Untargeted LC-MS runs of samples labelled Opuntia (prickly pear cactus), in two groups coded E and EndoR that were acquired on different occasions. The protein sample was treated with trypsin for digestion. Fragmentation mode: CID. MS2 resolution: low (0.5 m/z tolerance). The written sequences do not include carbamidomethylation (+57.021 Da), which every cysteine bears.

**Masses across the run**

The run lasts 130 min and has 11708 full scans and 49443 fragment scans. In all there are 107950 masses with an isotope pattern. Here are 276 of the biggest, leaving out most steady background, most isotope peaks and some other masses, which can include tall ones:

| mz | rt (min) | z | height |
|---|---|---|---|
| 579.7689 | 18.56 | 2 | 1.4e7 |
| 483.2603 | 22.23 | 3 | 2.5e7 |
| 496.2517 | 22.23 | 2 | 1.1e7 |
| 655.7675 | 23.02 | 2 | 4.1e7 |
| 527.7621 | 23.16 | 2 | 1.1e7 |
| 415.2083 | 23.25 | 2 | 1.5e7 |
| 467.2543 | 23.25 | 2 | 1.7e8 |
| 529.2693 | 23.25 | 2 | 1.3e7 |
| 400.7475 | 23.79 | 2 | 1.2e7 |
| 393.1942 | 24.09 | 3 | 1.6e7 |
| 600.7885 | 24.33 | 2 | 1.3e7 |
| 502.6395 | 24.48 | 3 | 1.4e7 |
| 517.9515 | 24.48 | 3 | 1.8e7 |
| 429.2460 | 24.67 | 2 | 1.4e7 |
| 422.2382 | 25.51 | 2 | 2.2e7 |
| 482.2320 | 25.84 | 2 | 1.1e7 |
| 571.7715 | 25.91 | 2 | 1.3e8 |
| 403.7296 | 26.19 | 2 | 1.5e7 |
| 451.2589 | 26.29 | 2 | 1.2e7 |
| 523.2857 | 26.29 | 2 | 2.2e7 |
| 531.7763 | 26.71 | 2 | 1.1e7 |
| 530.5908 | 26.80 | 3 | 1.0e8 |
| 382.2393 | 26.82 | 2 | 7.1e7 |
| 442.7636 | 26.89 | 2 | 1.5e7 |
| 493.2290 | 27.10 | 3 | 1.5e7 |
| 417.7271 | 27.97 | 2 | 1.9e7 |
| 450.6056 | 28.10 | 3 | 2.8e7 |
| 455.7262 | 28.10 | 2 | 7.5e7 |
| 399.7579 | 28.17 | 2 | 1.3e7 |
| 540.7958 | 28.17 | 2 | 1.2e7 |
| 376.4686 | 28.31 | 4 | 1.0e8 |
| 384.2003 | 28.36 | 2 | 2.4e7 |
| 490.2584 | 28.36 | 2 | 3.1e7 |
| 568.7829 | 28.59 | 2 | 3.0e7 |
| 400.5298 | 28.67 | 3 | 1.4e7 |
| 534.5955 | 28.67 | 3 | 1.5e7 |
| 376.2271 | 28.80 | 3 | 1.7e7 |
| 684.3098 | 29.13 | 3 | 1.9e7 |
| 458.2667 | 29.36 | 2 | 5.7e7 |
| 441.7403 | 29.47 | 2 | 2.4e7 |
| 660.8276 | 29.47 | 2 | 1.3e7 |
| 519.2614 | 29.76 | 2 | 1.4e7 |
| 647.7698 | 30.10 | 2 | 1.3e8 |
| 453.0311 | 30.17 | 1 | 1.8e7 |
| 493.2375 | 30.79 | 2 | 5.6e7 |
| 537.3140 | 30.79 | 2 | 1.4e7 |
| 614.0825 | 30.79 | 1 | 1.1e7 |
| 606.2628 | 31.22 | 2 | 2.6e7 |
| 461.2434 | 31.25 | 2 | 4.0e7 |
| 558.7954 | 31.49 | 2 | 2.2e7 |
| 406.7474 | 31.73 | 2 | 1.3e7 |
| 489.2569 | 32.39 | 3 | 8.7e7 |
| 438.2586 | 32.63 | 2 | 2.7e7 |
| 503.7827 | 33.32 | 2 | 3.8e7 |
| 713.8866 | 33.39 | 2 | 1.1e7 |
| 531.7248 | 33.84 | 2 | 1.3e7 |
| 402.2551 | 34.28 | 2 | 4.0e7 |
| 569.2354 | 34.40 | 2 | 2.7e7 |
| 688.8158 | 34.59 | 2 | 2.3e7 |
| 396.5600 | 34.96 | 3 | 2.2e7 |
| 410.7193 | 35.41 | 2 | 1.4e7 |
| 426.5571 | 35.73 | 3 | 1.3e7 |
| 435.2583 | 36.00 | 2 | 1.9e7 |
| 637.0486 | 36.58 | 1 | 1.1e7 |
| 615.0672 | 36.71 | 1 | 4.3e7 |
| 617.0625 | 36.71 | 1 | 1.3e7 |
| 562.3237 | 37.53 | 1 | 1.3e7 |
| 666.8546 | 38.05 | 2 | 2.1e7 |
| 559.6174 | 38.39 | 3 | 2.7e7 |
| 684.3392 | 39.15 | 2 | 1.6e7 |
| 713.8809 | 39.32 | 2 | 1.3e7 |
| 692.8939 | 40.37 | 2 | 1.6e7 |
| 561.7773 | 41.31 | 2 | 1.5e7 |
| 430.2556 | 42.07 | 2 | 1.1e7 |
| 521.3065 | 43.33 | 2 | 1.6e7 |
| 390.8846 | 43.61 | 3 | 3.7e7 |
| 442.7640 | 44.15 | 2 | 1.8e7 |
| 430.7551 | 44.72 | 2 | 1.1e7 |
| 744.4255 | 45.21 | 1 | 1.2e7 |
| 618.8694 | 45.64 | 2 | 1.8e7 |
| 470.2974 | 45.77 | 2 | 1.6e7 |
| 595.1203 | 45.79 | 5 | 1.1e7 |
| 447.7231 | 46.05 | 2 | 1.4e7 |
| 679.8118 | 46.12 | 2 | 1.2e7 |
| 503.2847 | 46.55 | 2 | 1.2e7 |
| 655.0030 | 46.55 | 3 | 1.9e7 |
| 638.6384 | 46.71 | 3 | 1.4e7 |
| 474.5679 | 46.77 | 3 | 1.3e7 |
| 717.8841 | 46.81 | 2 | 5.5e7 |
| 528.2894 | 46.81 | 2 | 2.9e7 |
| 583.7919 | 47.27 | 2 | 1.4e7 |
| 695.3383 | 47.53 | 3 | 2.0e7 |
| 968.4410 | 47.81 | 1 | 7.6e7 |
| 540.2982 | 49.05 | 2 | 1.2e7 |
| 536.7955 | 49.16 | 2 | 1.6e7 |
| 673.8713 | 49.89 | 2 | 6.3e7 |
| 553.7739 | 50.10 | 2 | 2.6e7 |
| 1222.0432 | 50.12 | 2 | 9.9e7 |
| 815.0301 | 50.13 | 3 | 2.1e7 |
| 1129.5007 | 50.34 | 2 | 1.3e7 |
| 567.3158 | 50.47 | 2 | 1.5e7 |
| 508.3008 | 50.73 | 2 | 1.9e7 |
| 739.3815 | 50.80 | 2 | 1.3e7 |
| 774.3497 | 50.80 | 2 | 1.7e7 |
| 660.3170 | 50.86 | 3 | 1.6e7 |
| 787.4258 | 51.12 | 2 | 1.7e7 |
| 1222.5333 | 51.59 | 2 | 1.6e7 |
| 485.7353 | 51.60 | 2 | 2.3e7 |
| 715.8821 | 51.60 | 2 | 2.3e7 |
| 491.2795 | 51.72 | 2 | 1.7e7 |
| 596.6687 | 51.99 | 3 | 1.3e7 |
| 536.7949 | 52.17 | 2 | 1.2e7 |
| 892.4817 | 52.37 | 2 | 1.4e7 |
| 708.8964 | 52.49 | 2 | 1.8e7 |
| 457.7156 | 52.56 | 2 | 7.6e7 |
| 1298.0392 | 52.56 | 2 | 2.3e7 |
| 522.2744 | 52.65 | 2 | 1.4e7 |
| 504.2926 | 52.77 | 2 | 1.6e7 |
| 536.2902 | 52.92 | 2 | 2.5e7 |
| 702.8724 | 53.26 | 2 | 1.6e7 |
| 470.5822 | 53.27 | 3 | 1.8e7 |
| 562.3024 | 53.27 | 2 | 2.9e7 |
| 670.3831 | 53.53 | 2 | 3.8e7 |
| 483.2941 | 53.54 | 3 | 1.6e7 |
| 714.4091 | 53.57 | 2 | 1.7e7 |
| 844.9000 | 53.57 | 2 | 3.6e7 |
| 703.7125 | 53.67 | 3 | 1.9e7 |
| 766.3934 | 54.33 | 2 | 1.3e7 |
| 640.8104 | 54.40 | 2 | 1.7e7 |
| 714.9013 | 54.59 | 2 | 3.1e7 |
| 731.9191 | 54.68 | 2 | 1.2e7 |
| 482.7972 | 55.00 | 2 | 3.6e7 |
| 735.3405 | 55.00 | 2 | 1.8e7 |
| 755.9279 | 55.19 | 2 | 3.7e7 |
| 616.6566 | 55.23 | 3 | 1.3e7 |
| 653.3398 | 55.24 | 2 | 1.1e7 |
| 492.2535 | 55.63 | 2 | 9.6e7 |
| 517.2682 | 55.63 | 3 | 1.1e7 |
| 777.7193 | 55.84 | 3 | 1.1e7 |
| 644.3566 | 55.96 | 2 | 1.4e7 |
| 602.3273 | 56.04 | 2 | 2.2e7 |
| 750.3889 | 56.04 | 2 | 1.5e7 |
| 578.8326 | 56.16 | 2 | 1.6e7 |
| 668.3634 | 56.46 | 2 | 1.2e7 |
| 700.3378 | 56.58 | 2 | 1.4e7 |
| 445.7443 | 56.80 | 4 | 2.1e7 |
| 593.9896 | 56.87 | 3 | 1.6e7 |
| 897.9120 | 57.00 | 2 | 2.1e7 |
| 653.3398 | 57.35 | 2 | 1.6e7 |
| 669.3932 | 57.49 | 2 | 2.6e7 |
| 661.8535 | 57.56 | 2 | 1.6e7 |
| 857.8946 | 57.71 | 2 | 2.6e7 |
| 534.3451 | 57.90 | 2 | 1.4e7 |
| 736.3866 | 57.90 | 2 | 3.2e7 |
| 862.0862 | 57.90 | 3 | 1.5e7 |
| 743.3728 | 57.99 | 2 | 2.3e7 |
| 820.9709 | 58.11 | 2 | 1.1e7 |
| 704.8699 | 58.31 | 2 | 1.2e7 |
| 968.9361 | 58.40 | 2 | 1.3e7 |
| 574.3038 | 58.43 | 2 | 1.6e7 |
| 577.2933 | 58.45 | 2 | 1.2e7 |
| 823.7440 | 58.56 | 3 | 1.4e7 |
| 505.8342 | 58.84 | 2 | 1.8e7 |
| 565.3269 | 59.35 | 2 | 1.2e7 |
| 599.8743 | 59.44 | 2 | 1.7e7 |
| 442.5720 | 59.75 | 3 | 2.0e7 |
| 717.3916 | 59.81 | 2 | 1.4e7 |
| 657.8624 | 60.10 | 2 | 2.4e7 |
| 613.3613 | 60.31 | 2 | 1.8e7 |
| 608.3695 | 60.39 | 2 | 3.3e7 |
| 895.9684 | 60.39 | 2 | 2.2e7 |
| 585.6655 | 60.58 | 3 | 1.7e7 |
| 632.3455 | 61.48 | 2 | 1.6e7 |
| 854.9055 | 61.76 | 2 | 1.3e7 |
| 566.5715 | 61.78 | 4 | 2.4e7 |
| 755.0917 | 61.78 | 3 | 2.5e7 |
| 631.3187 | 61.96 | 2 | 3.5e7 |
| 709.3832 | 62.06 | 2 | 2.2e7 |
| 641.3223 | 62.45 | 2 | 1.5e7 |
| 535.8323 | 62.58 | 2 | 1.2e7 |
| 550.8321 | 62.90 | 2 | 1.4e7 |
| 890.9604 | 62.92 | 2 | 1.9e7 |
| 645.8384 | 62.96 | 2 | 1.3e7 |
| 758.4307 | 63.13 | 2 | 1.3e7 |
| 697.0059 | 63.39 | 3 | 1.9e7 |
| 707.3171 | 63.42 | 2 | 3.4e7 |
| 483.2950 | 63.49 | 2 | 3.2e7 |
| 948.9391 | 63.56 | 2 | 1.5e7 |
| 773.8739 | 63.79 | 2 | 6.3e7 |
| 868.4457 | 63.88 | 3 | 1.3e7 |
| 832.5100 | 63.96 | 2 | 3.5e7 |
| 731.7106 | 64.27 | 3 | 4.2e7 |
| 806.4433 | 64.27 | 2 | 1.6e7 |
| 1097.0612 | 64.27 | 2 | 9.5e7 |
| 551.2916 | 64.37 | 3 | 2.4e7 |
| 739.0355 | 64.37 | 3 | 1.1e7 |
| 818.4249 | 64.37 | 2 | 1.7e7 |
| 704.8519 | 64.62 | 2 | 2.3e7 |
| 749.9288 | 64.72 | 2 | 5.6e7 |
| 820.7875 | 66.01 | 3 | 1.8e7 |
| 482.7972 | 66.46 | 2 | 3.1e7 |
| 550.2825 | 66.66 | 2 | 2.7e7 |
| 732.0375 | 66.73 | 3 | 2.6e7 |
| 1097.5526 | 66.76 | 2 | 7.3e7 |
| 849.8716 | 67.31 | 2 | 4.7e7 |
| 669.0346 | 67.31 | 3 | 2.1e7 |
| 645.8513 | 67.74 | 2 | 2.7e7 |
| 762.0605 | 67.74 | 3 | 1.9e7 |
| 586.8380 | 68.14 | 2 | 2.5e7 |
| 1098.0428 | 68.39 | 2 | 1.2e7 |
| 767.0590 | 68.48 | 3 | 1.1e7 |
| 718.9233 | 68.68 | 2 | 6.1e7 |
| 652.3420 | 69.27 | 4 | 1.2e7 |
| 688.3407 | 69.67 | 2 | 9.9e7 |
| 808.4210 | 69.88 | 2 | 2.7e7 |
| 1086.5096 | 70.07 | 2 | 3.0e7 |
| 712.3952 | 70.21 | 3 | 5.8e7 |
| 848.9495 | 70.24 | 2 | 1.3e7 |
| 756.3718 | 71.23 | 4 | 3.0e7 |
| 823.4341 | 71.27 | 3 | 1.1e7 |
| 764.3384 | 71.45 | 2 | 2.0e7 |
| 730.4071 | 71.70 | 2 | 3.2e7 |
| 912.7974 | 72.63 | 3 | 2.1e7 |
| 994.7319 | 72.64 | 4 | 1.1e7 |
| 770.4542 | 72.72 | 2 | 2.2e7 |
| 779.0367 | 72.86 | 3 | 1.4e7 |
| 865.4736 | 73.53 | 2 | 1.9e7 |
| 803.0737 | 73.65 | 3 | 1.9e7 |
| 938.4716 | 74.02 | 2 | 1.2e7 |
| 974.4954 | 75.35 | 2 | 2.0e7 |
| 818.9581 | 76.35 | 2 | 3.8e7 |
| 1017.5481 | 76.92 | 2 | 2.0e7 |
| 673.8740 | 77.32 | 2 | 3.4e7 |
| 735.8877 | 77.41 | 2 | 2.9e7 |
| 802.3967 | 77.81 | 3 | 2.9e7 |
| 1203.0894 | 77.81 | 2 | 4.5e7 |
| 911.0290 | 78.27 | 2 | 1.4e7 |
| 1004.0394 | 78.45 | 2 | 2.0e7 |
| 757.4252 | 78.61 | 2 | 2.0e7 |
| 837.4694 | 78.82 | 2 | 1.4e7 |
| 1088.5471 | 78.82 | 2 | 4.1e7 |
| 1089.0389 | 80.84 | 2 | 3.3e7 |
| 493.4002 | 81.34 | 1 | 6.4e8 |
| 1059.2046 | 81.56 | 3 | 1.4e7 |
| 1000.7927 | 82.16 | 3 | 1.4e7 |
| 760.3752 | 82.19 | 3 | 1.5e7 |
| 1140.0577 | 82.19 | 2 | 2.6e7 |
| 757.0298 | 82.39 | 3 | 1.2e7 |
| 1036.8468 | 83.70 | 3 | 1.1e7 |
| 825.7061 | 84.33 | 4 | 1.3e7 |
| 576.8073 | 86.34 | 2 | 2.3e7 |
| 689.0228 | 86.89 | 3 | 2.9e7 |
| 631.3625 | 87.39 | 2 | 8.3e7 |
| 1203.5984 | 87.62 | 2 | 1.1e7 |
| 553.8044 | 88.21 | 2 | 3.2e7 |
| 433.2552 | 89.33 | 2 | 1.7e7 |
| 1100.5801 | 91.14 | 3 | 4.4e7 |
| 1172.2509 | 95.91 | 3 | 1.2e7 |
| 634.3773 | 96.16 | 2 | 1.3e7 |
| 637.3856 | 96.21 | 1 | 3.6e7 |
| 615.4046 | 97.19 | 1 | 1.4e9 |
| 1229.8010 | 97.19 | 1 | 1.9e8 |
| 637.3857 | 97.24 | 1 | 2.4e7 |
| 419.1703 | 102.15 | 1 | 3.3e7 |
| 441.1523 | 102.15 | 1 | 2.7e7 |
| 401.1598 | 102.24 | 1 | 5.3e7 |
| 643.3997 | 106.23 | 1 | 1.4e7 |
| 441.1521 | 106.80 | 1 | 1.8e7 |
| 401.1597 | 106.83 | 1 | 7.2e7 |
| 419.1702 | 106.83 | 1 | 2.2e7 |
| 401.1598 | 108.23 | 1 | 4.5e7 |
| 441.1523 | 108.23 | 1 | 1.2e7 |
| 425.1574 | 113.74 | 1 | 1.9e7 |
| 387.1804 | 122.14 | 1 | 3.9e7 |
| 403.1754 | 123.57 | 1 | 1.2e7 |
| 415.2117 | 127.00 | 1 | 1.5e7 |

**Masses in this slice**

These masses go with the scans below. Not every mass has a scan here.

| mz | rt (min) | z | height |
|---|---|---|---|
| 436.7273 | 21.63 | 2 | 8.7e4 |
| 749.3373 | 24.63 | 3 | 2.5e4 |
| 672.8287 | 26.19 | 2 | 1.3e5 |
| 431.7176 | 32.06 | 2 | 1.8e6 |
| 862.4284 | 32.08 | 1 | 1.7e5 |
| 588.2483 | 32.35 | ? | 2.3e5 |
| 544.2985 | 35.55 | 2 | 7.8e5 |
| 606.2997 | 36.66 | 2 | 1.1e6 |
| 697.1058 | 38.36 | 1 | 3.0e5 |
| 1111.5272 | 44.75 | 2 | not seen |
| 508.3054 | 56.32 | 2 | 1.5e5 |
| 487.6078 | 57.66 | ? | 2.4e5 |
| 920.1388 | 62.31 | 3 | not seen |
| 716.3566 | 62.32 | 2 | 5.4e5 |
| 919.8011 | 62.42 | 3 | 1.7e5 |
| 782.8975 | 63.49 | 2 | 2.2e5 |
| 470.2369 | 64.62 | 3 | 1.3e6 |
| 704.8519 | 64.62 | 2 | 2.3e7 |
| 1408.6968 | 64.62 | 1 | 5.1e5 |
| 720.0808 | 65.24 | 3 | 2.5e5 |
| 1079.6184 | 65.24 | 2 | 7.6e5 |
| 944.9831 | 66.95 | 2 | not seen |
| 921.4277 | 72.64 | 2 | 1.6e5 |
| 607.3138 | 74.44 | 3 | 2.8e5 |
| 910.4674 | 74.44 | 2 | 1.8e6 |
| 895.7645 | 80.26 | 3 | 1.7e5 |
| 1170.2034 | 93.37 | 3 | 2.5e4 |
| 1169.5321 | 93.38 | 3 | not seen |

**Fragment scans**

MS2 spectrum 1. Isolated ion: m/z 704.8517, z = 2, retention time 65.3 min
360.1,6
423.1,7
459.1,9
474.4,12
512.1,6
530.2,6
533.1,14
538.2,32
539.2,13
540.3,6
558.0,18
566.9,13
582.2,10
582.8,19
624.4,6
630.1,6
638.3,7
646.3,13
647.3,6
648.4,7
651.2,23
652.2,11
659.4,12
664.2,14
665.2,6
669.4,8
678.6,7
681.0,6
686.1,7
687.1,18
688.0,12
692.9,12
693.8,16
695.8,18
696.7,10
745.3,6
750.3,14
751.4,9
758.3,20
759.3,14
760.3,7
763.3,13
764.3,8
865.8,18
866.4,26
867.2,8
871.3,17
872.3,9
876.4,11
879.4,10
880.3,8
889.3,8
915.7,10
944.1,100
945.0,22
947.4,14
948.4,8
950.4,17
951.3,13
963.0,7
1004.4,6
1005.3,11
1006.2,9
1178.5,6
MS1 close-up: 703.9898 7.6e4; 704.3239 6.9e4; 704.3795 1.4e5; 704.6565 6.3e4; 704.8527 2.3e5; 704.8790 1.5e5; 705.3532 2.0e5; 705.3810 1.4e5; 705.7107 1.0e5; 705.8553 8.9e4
Suggested sequence: TEEIADVLDTFR (firm, 99%)
Explained peaks: 360.1 (b3); 423.1 (y3); 538.2 (y4); 539.2 (y4 iso1); 651.2 (y5); 652.2 (y5 iso1); 659.4 (b6); 695.8 (parent-H2O++); 750.3 (y6); 758.3 (b7); 871.3 (b8); 872.3 (b8 iso1); 1178.5 (y10)

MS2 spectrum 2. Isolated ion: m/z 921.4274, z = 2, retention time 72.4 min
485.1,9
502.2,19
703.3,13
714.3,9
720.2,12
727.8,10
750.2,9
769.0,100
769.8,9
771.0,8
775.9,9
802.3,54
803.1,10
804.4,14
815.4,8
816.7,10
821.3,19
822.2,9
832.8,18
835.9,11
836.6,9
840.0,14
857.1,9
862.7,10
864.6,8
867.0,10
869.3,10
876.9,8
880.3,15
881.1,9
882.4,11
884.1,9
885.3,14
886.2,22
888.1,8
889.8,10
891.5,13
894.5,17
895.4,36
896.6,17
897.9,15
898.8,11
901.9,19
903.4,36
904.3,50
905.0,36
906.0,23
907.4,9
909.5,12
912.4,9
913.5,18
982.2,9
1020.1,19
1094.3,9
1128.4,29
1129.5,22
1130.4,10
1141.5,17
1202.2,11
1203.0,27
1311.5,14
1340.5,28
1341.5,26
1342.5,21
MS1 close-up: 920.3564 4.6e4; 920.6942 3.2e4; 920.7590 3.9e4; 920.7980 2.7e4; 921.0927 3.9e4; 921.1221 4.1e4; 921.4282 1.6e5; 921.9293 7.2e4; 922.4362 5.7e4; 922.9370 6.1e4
Suggested sequence: DSNANPDPPIWSEIMR (good, 90%)
Explained peaks: 485.1 (b5-NH3); 502.2 (b5); 714.3 (b7); 727.8 (y12++); 821.3 (y6); 822.2 (y6 iso1); 912.4 (parent-H2O++); 1128.4 (y9); 1129.5 (y9 iso1); 1340.5 (y11); 1341.5 (y11 iso1)

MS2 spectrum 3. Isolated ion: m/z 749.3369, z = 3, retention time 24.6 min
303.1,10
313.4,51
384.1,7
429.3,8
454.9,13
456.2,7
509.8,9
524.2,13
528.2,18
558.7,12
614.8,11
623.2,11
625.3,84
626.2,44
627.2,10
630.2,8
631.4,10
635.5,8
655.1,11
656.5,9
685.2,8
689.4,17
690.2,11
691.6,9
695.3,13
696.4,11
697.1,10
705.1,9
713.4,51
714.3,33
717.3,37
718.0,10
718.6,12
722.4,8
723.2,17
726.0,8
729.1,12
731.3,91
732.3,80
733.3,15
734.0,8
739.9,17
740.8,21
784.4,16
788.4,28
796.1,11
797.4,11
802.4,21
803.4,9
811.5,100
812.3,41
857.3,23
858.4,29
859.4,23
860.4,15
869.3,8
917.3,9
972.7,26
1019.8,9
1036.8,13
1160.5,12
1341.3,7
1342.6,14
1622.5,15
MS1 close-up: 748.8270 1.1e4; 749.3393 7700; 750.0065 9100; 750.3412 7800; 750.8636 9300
Suggested sequence: KQAQAQEAYDEDDEPPGAQR (firm, 98%)
Explained peaks: 303.1 (y2); 313.4 (y6++); 456.2 (b4); 509.8 (b9++); 528.2 (y5); 614.8 (y11++); 625.3 (y6); 626.2 (y6 iso1); 689.4 (b12++); 784.4 (b7); 802.4 (b14-H2O++); 811.5 (b14++); 869.3 (y8); 972.7 (b18++); 1036.8 (b19++)

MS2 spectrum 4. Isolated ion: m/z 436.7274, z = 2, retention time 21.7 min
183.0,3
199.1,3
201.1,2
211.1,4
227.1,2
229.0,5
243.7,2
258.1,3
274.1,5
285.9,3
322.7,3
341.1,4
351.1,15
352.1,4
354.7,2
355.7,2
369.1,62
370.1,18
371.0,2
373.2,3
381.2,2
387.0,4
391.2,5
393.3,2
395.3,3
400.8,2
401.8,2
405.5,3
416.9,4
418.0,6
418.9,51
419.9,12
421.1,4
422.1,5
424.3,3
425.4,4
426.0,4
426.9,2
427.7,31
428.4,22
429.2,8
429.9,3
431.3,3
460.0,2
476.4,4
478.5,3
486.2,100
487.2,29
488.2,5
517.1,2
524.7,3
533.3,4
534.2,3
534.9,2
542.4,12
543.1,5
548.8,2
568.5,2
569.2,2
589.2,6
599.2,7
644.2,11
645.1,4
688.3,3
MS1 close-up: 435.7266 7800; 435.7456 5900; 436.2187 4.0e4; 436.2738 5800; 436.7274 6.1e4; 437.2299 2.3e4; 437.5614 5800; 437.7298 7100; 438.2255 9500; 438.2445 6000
Suggested sequence: EVGTPDVR (fair, 80%)
Explained peaks: 201.1 (a2); 211.1 (b2-H2O); 229.0 (b2); 258.1 (a3); 274.1 (y2); 369.1 (b4-H2O); 370.1 (b4-H2O iso1); 387.0 (b4); 427.7 (parent-H2O++); 428.4 (parent-NH3++); 486.2 (y4); 487.2 (y4 iso1); 569.2 (y5-H2O); 599.2 (b6); 644.2 (y6); 645.1 (y6 iso1)

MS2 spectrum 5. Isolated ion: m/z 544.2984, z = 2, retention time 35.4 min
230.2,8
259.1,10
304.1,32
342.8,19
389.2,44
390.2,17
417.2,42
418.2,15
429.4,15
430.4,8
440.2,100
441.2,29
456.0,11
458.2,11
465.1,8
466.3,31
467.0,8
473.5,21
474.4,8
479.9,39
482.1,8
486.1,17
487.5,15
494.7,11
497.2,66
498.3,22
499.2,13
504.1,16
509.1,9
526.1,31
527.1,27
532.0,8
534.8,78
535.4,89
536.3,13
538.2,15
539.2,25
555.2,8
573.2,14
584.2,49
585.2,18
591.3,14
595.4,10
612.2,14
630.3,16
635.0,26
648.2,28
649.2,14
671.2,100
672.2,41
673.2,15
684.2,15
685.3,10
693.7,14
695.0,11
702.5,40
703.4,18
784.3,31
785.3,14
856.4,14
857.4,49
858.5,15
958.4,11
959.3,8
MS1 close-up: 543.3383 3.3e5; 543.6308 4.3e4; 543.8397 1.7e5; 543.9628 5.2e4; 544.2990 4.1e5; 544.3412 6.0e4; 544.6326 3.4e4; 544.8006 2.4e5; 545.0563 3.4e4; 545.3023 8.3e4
Suggested sequence: VGFISSGPPAR (firm, 99%)
Explained peaks: 304.1 (b3); 389.2 (a4); 417.2 (b4); 418.2 (b4 iso1); 440.2 (y4); 441.2 (y4 iso1); 466.3 (y9++); 494.7 (y10++); 497.2 (y5); 498.3 (y5 iso1); 504.1 (b5); 535.4 (parent-H2O++); 573.2 (b6-H2O); 584.2 (y6); 585.2 (y6 iso1); 591.3 (b6); 630.3 (b7-H2O); 648.2 (b7); 649.2 (b7 iso1); 671.2 (y7); 672.2 (y7 iso1); 784.3 (y8); 785.3 (y8 iso1)

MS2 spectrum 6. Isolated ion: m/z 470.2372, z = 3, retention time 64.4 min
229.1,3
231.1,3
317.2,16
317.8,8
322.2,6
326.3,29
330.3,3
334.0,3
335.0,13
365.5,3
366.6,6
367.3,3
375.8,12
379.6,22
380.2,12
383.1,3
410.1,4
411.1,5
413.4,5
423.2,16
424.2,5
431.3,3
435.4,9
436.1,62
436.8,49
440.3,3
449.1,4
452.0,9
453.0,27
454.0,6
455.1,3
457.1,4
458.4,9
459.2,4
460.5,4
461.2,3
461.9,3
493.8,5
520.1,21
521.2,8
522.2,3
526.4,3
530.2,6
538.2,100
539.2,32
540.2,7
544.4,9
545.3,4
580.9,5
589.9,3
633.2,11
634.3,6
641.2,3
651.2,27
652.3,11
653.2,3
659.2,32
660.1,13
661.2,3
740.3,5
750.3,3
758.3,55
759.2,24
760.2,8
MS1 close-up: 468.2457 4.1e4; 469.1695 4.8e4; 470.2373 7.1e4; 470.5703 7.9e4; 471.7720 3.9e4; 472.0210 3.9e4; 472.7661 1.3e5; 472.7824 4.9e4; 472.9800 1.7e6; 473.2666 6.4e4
The same neutral mass as scan 1, in a different charge state. Recurring here: scan 1's b6, b7, y3, y4, y5 and y6.
Suggested sequence: TEEIADVLDTFR (firm, 99%)
Explained peaks: 322.2 (y2); 326.3 (y5++); 375.8 (y6++); 379.6 (b7++); 423.2 (y3); 424.2 (y3 iso1); 436.1 (b8++); 520.1 (y4-H2O); 538.2 (y4); 539.2 (y4 iso1); 544.4 (b10++); 633.2 (y5-H2O); 651.2 (y5); 652.3 (y5 iso1); 659.2 (b6); 660.1 (b6 iso1); 750.3 (y6); 758.3 (b7); 759.2 (b7 iso1)

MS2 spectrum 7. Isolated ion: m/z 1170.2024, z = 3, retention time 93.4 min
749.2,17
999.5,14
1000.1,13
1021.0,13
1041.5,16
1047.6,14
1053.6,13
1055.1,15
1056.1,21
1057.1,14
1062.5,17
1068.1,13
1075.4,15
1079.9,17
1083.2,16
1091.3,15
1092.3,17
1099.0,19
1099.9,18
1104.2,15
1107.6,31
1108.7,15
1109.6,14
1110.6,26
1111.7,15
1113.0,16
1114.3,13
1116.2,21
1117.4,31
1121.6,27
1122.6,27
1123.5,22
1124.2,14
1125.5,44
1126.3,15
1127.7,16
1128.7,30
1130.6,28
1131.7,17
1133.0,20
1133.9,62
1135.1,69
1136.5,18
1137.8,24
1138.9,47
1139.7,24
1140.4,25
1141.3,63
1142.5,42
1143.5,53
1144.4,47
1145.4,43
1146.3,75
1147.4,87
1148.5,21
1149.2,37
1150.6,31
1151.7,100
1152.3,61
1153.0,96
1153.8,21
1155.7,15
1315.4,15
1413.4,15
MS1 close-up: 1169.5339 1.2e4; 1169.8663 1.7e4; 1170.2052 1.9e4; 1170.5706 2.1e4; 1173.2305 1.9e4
Suggested sequence: ASGYGIESGYLNSVEEDLLIMCQVESEDAAEK picked at isotope +2 (tentative, 60%)
Explained peaks: 749.2 (y7); 999.5 (b19++); 1055.1 (y18++); 1056.1 (b20++); 1121.6 (b21++); 1315.4 (b24++)

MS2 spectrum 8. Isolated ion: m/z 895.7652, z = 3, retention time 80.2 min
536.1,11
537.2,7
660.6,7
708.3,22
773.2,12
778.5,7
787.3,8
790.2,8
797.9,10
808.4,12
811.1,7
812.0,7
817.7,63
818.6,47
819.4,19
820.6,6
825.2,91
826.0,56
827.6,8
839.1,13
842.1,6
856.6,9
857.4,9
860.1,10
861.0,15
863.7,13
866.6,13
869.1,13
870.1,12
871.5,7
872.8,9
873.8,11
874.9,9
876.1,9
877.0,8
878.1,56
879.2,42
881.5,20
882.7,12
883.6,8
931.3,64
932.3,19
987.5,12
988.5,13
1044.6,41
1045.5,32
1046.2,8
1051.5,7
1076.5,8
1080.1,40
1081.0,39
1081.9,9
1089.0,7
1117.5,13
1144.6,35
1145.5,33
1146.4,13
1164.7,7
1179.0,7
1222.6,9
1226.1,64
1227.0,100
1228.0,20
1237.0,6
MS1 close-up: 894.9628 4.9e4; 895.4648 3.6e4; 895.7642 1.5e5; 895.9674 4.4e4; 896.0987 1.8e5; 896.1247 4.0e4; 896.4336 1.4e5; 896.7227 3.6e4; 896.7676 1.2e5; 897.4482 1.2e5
Suggested sequence: SFYEANLALTEEFPKFEFYDPK (good, 90%)
Explained peaks: 797.9 (b14-H2O++); 808.4 (b7-NH3); 817.7 (y20+++); 825.2 (b7); 839.1 (y13++); 931.3 (y15++); 987.5 (y16++); 1044.6 (y17++); 1080.1 (y18++); 1144.6 (y19++); 1226.1 (y20++)

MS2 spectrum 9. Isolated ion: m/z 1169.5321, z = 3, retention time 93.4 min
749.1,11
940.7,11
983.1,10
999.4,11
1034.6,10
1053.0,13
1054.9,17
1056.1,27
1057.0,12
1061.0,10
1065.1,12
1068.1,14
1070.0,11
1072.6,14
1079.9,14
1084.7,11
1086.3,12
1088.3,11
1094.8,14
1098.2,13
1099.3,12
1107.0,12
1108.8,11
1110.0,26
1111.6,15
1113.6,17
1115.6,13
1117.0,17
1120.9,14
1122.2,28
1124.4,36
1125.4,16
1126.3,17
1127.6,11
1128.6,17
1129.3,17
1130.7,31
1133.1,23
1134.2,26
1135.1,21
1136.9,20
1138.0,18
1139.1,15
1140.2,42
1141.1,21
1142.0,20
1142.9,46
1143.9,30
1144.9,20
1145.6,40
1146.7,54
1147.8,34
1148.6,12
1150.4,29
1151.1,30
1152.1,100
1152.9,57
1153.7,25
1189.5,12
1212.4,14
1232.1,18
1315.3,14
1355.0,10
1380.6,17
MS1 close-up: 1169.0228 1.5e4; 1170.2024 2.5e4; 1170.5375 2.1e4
Suggested sequence: ASGYGIESGYLNSVEEDLLIMCQVESEDAAEK (tentative, 50%)
Explained peaks: 1054.9 (y18++); 1056.1 (b20++); 1212.4 (b12); 1315.3 (b24++); 1380.6 (b14-H2O)

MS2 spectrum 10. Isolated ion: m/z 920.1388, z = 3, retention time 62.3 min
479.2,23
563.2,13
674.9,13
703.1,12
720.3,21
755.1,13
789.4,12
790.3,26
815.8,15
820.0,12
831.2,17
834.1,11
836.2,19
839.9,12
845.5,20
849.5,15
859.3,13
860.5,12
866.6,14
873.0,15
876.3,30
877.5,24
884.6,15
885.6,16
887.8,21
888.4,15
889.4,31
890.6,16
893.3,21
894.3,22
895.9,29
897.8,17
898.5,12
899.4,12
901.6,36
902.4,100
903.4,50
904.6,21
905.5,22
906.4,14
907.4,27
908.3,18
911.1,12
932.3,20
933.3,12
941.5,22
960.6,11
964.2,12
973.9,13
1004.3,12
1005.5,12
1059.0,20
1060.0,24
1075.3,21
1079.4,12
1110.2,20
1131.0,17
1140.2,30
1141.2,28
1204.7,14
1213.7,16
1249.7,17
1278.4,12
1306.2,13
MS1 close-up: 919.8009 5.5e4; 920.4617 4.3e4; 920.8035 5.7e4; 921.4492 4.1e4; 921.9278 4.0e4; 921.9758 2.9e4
Suggested sequence: KVAASGTDTTFGLVSCGTGAGVQIFANK picked at isotope +1 (good, 90%)
Explained peaks: 479.2 (y4); 674.9 (b14++); 720.3 (y6); 839.9 (y17++); 859.3 (y8-NH3); 876.3 (y8); 932.3 (b10); 933.3 (b10 iso1); 941.5 (b20++); 964.2 (y19++); 1004.3 (y10); 1079.4 (b11); 1140.2 (b24++); 1213.7 (b25++); 1306.2 (b27++ or y27-H2O++)

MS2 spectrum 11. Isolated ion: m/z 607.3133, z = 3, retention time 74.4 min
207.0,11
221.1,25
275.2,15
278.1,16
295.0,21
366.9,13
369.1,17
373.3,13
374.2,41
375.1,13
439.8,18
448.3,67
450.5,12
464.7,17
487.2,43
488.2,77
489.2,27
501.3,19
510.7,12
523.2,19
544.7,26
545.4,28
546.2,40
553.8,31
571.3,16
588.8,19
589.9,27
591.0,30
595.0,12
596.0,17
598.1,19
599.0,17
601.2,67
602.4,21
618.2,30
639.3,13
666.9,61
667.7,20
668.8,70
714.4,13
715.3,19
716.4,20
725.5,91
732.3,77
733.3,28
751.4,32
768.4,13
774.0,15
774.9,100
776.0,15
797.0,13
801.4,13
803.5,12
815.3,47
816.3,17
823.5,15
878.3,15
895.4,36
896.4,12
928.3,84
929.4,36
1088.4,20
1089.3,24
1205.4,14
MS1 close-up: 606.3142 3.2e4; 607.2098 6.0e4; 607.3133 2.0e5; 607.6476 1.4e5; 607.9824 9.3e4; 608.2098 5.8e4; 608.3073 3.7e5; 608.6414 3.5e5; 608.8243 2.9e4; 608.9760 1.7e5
Suggested sequence: APEYLAMNESLLDVVR (good, 90%)
Explained peaks: 373.3 (y3); 488.2 (y4); 489.2 (y4 iso1); 501.3 (b9-H2O++); 510.7 (b9++); 523.2 (y9++); 553.8 (b10++); 588.8 (y10++); 601.2 (y5); 602.4 (y5 iso1); 666.9 (b12++); 714.4 (y6); 774.0 (b14++); 801.4 (y7); 823.5 (b15++)

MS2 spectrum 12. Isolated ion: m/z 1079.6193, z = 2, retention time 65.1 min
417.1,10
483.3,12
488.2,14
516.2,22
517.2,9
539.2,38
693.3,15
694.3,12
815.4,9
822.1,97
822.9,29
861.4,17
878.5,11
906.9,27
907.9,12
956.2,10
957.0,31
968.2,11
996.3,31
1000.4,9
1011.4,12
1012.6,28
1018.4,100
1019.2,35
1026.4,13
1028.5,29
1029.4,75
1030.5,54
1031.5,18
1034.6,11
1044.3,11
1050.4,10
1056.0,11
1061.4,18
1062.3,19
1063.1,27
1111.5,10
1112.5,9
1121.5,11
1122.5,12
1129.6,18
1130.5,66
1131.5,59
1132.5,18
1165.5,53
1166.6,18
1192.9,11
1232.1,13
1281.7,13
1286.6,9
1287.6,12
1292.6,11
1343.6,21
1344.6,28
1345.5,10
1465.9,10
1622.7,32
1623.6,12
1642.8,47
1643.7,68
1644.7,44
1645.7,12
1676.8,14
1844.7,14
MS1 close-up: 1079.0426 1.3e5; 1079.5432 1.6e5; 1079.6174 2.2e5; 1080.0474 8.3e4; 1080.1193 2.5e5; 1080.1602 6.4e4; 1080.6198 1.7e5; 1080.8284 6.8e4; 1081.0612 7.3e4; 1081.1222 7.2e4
Suggested sequence: VFVGLPTTGGVTPAPAPLPAPAK (firm, 99%)
Explained peaks: 483.3 (y5); 488.2 (a5); 516.2 (b5); 517.2 (b5 iso1); 693.3 (y7); 815.4 (b8); 822.1 (y18++); 861.4 (y9); 878.5 (y19++); 906.9 (y20++); 957.0 (y21++); 1028.5 (b11); 1029.4 (y11); 1030.5 (y11 iso1); 1111.5 (b12-H2O); 1129.6 (b12); 1130.5 (y12); 1131.5 (y12 iso1); 1286.6 (y14); 1343.6 (y15); 1642.8 (y18)

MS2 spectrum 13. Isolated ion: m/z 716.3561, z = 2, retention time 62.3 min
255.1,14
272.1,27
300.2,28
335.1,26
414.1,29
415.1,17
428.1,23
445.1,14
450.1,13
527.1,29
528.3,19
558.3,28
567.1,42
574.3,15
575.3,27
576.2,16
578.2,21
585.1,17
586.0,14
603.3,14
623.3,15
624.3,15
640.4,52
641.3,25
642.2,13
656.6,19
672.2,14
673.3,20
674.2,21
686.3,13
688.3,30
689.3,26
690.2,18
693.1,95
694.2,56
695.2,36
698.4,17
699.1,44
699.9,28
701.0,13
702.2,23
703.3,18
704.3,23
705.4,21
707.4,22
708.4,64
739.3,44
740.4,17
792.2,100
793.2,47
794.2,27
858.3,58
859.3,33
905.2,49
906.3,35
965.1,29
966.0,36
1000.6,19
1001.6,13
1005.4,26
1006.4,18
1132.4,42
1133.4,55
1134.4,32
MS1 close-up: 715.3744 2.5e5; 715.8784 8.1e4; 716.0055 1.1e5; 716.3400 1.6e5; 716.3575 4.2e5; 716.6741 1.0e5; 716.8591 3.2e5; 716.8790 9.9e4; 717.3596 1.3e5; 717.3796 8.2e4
Suggested sequence: WINLLVDQDCR (firm, 99%)
Explained peaks: 272.1 (a2); 300.2 (b2); 335.1 (y2); 414.1 (b3); 450.1 (y3); 527.1 (b4); 578.2 (y4); 623.3 (b5-NH3 or y10++); 640.4 (b5); 641.3 (b5 iso1); 693.1 (y5); 694.2 (y5 iso1); 707.4 (parent-H2O++); 739.3 (b6); 740.4 (b6 iso1); 792.2 (y6); 793.2 (y6 iso1); 905.2 (y7); 906.3 (y7 iso1); 1132.4 (y9)

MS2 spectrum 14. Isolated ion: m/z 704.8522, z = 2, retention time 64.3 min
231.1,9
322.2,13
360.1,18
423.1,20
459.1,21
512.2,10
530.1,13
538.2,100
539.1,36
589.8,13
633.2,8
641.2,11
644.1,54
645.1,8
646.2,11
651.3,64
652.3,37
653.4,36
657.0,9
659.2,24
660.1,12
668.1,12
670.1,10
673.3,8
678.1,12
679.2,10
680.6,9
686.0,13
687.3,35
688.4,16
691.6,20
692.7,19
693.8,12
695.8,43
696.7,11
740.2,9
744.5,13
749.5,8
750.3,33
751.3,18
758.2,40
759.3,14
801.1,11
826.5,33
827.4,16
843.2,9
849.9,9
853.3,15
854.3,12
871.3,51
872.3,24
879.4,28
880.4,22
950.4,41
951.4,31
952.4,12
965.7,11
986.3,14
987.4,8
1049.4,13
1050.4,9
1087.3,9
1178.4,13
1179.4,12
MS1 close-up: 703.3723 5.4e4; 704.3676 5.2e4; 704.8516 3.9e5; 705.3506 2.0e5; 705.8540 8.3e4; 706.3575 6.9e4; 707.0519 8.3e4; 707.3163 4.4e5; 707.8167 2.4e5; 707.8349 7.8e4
Same neutral mass as scan 6, in a different charge state and at about the same time. Shared peaks include scan 6's b6, b7, y2, y3, y4, y5 and y6.
Suggested sequence: TEEIADVLDTFR (firm, 99%)
Explained peaks: 231.1 (b2); 322.2 (y2); 360.1 (b3); 423.1 (y3); 538.2 (y4); 539.1 (y4 iso1); 589.8 (y10++); 633.2 (y5-H2O); 641.2 (b6-H2O); 651.3 (y5); 659.2 (b6); 660.1 (b6 iso1); 695.8 (parent-H2O++); 740.2 (b7-H2O); 750.3 (y6); 751.3 (y6 iso1); 758.2 (b7); 759.3 (b7 iso1); 853.3 (b8-H2O); 871.3 (b8); 872.3 (b8 iso1); 986.3 (b9); 987.4 (b9 iso1); 1049.4 (y9); 1050.4 (y9 iso1); 1087.3 (b10); 1178.4 (y10)

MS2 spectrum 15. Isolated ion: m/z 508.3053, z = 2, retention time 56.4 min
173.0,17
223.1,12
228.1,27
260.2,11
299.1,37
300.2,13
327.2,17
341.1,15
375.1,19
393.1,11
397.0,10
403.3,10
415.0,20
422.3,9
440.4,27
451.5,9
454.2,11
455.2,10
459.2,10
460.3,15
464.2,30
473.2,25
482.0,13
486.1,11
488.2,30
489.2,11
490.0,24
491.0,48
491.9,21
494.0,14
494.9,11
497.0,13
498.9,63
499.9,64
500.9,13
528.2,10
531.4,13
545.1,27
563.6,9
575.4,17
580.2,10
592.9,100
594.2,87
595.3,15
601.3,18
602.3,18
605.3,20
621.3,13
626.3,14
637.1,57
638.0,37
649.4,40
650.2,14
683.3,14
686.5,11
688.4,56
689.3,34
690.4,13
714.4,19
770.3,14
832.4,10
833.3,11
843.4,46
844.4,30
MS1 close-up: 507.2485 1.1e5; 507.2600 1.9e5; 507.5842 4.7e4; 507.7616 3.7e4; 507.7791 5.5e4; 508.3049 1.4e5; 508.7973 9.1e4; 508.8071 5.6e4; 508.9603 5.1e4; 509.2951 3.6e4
Suggested sequence: TAELLLDLK (firm, 99%)
Explained peaks: 173.0 (b2); 260.2 (y2); 375.1 (y3); 422.3 (y7++); 488.2 (y4); 489.2 (y4 iso1); 528.2 (b5); 601.3 (y5); 714.4 (y6); 843.4 (y7); 844.4 (y7 iso1)

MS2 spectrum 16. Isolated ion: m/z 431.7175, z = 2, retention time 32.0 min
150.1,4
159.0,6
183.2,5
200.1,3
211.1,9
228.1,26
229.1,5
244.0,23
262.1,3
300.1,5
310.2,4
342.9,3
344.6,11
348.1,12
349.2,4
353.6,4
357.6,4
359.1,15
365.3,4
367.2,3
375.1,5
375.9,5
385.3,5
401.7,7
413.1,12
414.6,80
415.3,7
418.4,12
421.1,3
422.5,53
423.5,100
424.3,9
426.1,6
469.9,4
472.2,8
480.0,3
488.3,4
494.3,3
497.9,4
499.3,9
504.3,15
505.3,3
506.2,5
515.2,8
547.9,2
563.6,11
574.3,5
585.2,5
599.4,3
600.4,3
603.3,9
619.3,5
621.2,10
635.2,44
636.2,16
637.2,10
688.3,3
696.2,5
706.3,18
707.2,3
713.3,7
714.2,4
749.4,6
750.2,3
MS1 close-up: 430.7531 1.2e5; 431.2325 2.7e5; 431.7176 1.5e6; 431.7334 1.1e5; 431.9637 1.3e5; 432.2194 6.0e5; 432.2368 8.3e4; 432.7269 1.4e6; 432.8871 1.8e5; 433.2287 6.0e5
Suggested sequence: LNMRPTM (good, 95%)
Explained peaks: 150.1 (y1); 200.1 (a2); 211.1 (b2-NH3); 228.1 (b2); 348.1 (y3); 359.1 (b3); 422.5 (parent-H2O++); 423.5 (parent-NH3++); 504.3 (y4); 505.3 (y4 iso1); 515.2 (b4); 635.2 (y5); 636.2 (y5 iso1); 713.3 (b6); 714.2 (b6 iso1)

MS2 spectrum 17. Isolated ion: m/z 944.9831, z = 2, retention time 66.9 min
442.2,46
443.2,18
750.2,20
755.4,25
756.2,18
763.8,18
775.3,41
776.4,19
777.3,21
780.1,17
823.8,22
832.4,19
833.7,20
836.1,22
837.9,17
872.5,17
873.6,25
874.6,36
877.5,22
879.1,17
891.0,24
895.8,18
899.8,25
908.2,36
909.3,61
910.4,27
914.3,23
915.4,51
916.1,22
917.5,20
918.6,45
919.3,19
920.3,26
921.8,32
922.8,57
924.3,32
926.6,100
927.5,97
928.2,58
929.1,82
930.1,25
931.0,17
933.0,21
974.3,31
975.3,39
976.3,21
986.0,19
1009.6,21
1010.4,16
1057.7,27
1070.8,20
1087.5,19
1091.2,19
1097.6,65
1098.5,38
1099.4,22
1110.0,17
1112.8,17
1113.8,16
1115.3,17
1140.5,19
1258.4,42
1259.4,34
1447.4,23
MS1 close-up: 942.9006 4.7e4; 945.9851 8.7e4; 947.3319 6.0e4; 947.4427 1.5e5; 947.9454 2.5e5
Suggested sequence: FAGQVQGPESIAFDPLGR (good, 90%)
Explained peaks: 442.2 (y4); 443.2 (y4 iso1); 775.3 (y7); 776.4 (y7 iso1); 836.1 (y16++); 914.3 (b9); 975.3 (y9); 976.3 (y9 iso1); 1258.4 (y12); 1259.4 (y12 iso1); 1447.4 (b14)

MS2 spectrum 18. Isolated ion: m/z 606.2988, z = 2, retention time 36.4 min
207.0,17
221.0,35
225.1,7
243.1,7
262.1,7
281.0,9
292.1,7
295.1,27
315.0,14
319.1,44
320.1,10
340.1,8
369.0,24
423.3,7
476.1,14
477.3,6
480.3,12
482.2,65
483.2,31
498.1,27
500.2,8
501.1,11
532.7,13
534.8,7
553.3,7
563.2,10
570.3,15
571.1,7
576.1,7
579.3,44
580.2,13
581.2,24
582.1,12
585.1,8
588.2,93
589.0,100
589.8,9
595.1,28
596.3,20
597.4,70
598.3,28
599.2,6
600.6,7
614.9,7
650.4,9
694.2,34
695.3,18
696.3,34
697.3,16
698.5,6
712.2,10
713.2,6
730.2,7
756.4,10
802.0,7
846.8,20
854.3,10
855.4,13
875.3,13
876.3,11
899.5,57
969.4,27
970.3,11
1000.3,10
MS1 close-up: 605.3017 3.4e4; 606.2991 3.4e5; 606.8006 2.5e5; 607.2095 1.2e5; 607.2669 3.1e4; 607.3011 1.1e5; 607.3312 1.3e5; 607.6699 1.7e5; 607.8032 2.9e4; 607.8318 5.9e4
Suggested sequence: ELDGTTLYGSR (firm, 99%)
Explained peaks: 225.1 (b2-H2O); 243.1 (b2); 262.1 (y2); 319.1 (y3); 340.1 (b3-H2O); 482.2 (y4); 498.1 (b5-H2O); 595.1 (y5); 597.4 (parent-H2O++); 696.3 (y6); 697.3 (y6 iso1); 712.2 (b7-H2O); 730.2 (b7); 854.3 (y8); 875.3 (b8-H2O); 969.4 (y9); 970.3 (y9 iso1)

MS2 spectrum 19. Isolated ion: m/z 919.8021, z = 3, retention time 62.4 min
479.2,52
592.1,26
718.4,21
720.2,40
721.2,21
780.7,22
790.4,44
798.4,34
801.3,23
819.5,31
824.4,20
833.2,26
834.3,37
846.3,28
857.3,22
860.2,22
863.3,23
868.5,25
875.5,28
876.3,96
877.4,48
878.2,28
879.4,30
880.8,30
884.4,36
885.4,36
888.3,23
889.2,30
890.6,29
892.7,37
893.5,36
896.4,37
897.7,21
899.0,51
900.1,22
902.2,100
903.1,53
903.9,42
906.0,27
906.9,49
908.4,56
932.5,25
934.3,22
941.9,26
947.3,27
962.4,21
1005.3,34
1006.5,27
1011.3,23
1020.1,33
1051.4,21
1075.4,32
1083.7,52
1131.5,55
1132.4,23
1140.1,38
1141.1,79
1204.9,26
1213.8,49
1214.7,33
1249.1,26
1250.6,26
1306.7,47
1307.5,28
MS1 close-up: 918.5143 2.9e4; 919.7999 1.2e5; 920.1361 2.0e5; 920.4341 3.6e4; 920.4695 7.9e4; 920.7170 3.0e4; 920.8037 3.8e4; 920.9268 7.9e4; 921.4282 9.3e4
Suggested sequence: KVAASGTDTTFGLVSCGTGAGVQIFANK (good, 90%)
Explained peaks: 479.2 (y4); 592.1 (y5); 718.4 (b15++); 720.2 (y6); 721.2 (y6 iso1); 798.4 (b16++); 801.3 (y7-H2O); 819.5 (y7); 868.5 (b18-H2O++); 876.3 (y8); 906.0 (b19++); 932.5 (b10 or b20-H2O++); 941.9 (b20++); 947.3 (y9); 1083.7 (b23++); 1140.1 (b24++); 1213.8 (b25++); 1249.1 (b26++)

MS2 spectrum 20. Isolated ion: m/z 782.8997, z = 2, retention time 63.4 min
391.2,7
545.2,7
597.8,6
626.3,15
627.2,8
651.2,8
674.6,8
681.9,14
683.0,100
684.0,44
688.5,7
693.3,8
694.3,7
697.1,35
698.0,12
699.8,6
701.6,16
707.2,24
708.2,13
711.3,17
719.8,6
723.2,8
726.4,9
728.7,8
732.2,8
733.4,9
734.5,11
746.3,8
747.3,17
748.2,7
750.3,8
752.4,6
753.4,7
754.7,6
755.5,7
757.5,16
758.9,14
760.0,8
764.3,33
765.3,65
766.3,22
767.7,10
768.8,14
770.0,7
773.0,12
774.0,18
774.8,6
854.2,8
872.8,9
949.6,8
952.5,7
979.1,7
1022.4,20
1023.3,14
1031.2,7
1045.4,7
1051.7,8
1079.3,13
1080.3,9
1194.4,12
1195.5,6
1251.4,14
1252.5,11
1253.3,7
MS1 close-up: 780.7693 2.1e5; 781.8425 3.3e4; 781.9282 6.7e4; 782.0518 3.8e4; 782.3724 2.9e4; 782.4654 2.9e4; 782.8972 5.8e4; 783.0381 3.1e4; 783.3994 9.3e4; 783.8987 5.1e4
Suggested sequence: VTIGN(deam)GPAFGCVLMK (firm, 98%)
Explained peaks: 391.2 (y3); 597.8 (y11++); 626.3 (y12++); 683.0 (y13++); 693.3 (b8-H2O); 707.2 (y6); 708.2 (y6 iso1); 711.3 (b8); 733.4 (y14++); 774.0 (parent-H2O++); 854.2 (y7); 1022.4 (y9); 1023.3 (y9 iso1); 1079.3 (y10); 1080.3 (y10 iso1); 1194.4 (y11); 1195.5 (y11 iso1); 1251.4 (y12); 1252.5 (y12 iso1)

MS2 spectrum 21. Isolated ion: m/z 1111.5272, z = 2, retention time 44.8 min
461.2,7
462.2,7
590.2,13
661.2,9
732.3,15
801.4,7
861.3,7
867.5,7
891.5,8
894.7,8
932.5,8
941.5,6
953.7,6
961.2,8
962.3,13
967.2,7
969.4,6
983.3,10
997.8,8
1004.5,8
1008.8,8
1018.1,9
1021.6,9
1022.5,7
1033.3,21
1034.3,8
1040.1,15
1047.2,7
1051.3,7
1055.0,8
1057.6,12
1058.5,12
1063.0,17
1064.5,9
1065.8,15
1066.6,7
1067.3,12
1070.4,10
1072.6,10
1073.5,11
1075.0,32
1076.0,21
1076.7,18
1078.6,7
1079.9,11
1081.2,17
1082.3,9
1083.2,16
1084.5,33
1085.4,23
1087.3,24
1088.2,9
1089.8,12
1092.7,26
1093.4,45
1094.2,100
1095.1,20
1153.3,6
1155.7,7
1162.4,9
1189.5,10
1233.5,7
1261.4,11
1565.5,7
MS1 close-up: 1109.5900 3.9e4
Suggested sequence: EVLVTDGSSTAEATEAAEATNR (good, 90%)
Explained peaks: 461.2 (y4); 590.2 (y5); 661.2 (y6); 732.3 (y7); 801.4 (b8); 861.3 (y8); 891.5 (y18++); 962.3 (y9); 1033.3 (y10); 1034.3 (y10 iso1); 1047.2 (y21++); 1162.4 (y11); 1189.5 (b12); 1233.5 (y12); 1565.5 (y16)

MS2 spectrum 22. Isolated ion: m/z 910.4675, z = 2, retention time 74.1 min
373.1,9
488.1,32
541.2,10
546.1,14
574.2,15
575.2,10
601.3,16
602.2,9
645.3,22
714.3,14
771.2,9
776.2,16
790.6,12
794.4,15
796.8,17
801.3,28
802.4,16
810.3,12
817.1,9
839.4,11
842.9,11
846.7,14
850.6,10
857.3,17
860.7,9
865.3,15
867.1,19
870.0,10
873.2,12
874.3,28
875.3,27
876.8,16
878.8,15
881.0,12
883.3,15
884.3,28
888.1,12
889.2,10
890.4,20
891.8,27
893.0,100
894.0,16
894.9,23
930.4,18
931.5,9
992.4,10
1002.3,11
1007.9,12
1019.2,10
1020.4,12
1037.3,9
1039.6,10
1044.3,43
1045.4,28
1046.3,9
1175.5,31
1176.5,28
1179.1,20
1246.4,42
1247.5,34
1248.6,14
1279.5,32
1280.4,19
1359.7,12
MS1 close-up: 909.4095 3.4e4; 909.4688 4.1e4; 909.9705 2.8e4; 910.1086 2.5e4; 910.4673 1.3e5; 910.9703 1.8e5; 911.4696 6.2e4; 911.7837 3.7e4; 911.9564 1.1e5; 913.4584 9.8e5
Same neutral mass as scan 11, in a different charge state and at about the same time. The peaks in common include that scan's y3, y4, y5, y6 and y7.
Suggested sequence: APEYLAMNESLLDVVR (firm, 99%)
Explained peaks: 373.1 (y3); 488.1 (y4); 546.1 (a5); 574.2 (b5); 601.3 (y5); 645.3 (b6); 714.3 (y6); 776.2 (b7); 801.3 (y7); 802.4 (y7 iso1); 873.2 (b8-NH3); 890.4 (b8); 930.4 (y8); 931.5 (y8 iso1); 1002.3 (b9-NH3); 1019.2 (b9); 1044.3 (y9); 1045.4 (y9 iso1); 1175.5 (y10); 1176.5 (y10 iso1); 1246.4 (y11); 1247.5 (y11 iso1); 1359.7 (y12)

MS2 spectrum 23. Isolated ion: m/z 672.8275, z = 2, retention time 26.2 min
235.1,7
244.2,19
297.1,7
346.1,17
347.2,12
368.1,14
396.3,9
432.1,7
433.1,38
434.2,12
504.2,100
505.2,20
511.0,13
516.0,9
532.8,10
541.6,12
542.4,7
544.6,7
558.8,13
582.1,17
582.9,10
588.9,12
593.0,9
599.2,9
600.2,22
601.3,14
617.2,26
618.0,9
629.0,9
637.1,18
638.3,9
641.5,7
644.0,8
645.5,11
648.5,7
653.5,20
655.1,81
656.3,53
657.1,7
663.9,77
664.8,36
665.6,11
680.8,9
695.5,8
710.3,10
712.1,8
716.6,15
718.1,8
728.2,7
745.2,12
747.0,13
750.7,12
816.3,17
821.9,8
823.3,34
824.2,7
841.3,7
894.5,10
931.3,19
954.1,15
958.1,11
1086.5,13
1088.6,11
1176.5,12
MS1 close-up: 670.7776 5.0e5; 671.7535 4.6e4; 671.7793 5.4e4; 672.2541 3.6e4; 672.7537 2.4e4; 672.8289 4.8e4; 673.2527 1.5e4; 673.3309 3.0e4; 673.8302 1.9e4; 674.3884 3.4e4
Suggested sequence: EQGVDAQIASGGGR (firm, 99%)
Explained peaks: 297.1 (b3-H2O); 346.1 (y4); 433.1 (y5); 434.2 (y5 iso1); 504.2 (y6); 505.2 (y6 iso1); 582.1 (b6-H2O); 599.2 (y7-H2O or y13-H2O++); 600.2 (b6 or y7-NH3); 617.2 (y7); 663.9 (parent-H2O++); 710.3 (b7-H2O); 745.2 (y8); 816.3 (y9); 823.3 (b8-H2O); 841.3 (b8); 931.3 (y10)

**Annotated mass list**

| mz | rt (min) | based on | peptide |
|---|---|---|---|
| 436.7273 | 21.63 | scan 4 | EVGTPDVR (uncertain) |
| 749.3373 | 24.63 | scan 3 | KQAQAQEAYDEDDEPPGAQR |
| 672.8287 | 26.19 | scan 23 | EQGVDAQIASGGGR |
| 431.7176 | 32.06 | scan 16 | LNMRPTM |
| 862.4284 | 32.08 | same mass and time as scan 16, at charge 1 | LNMRPTM |
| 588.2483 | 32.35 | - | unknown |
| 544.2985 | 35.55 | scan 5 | VGFISSGPPAR |
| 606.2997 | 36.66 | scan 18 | ELDGTTLYGSR |
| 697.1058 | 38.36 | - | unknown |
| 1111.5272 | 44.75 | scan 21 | EVLVTDGSSTAEATEAAEATNR |
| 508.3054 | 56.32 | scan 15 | TAELLLDLK |
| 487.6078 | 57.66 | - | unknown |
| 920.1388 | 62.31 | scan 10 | KVAASGTDTTFGLVSCGTGAGVQIFANK picked at isotope +1 |
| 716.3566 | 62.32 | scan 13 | WINLLVDQDCR |
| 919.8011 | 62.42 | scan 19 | KVAASGTDTTFGLVSCGTGAGVQIFANK |
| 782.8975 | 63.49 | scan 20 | VTIGN(deam)GPAFGCVLMK |
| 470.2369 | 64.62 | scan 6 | TEEIADVLDTFR |
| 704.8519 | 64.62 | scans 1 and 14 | TEEIADVLDTFR |
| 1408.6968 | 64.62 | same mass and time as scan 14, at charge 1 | TEEIADVLDTFR |
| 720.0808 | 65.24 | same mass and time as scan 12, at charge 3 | VFVGLPTTGGVTPAPAPLPAPAK |
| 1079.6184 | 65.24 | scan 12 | VFVGLPTTGGVTPAPAPLPAPAK |
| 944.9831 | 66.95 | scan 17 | FAGQVQGPESIAFDPLGR |
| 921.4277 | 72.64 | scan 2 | DSNANPDPPIWSEIMR |
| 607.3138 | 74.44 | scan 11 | APEYLAMNESLLDVVR |
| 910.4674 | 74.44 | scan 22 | APEYLAMNESLLDVVR |
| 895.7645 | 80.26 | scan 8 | SFYEANLALTEEFPKFEFYDPK |
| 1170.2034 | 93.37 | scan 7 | ASGYGIESGYLNSVEEDLLIMCQVESEDAAEK picked at isotope +2 (uncertain) |
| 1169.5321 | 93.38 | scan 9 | ASGYGIESGYLNSVEEDLLIMCQVESEDAAEK (uncertain) |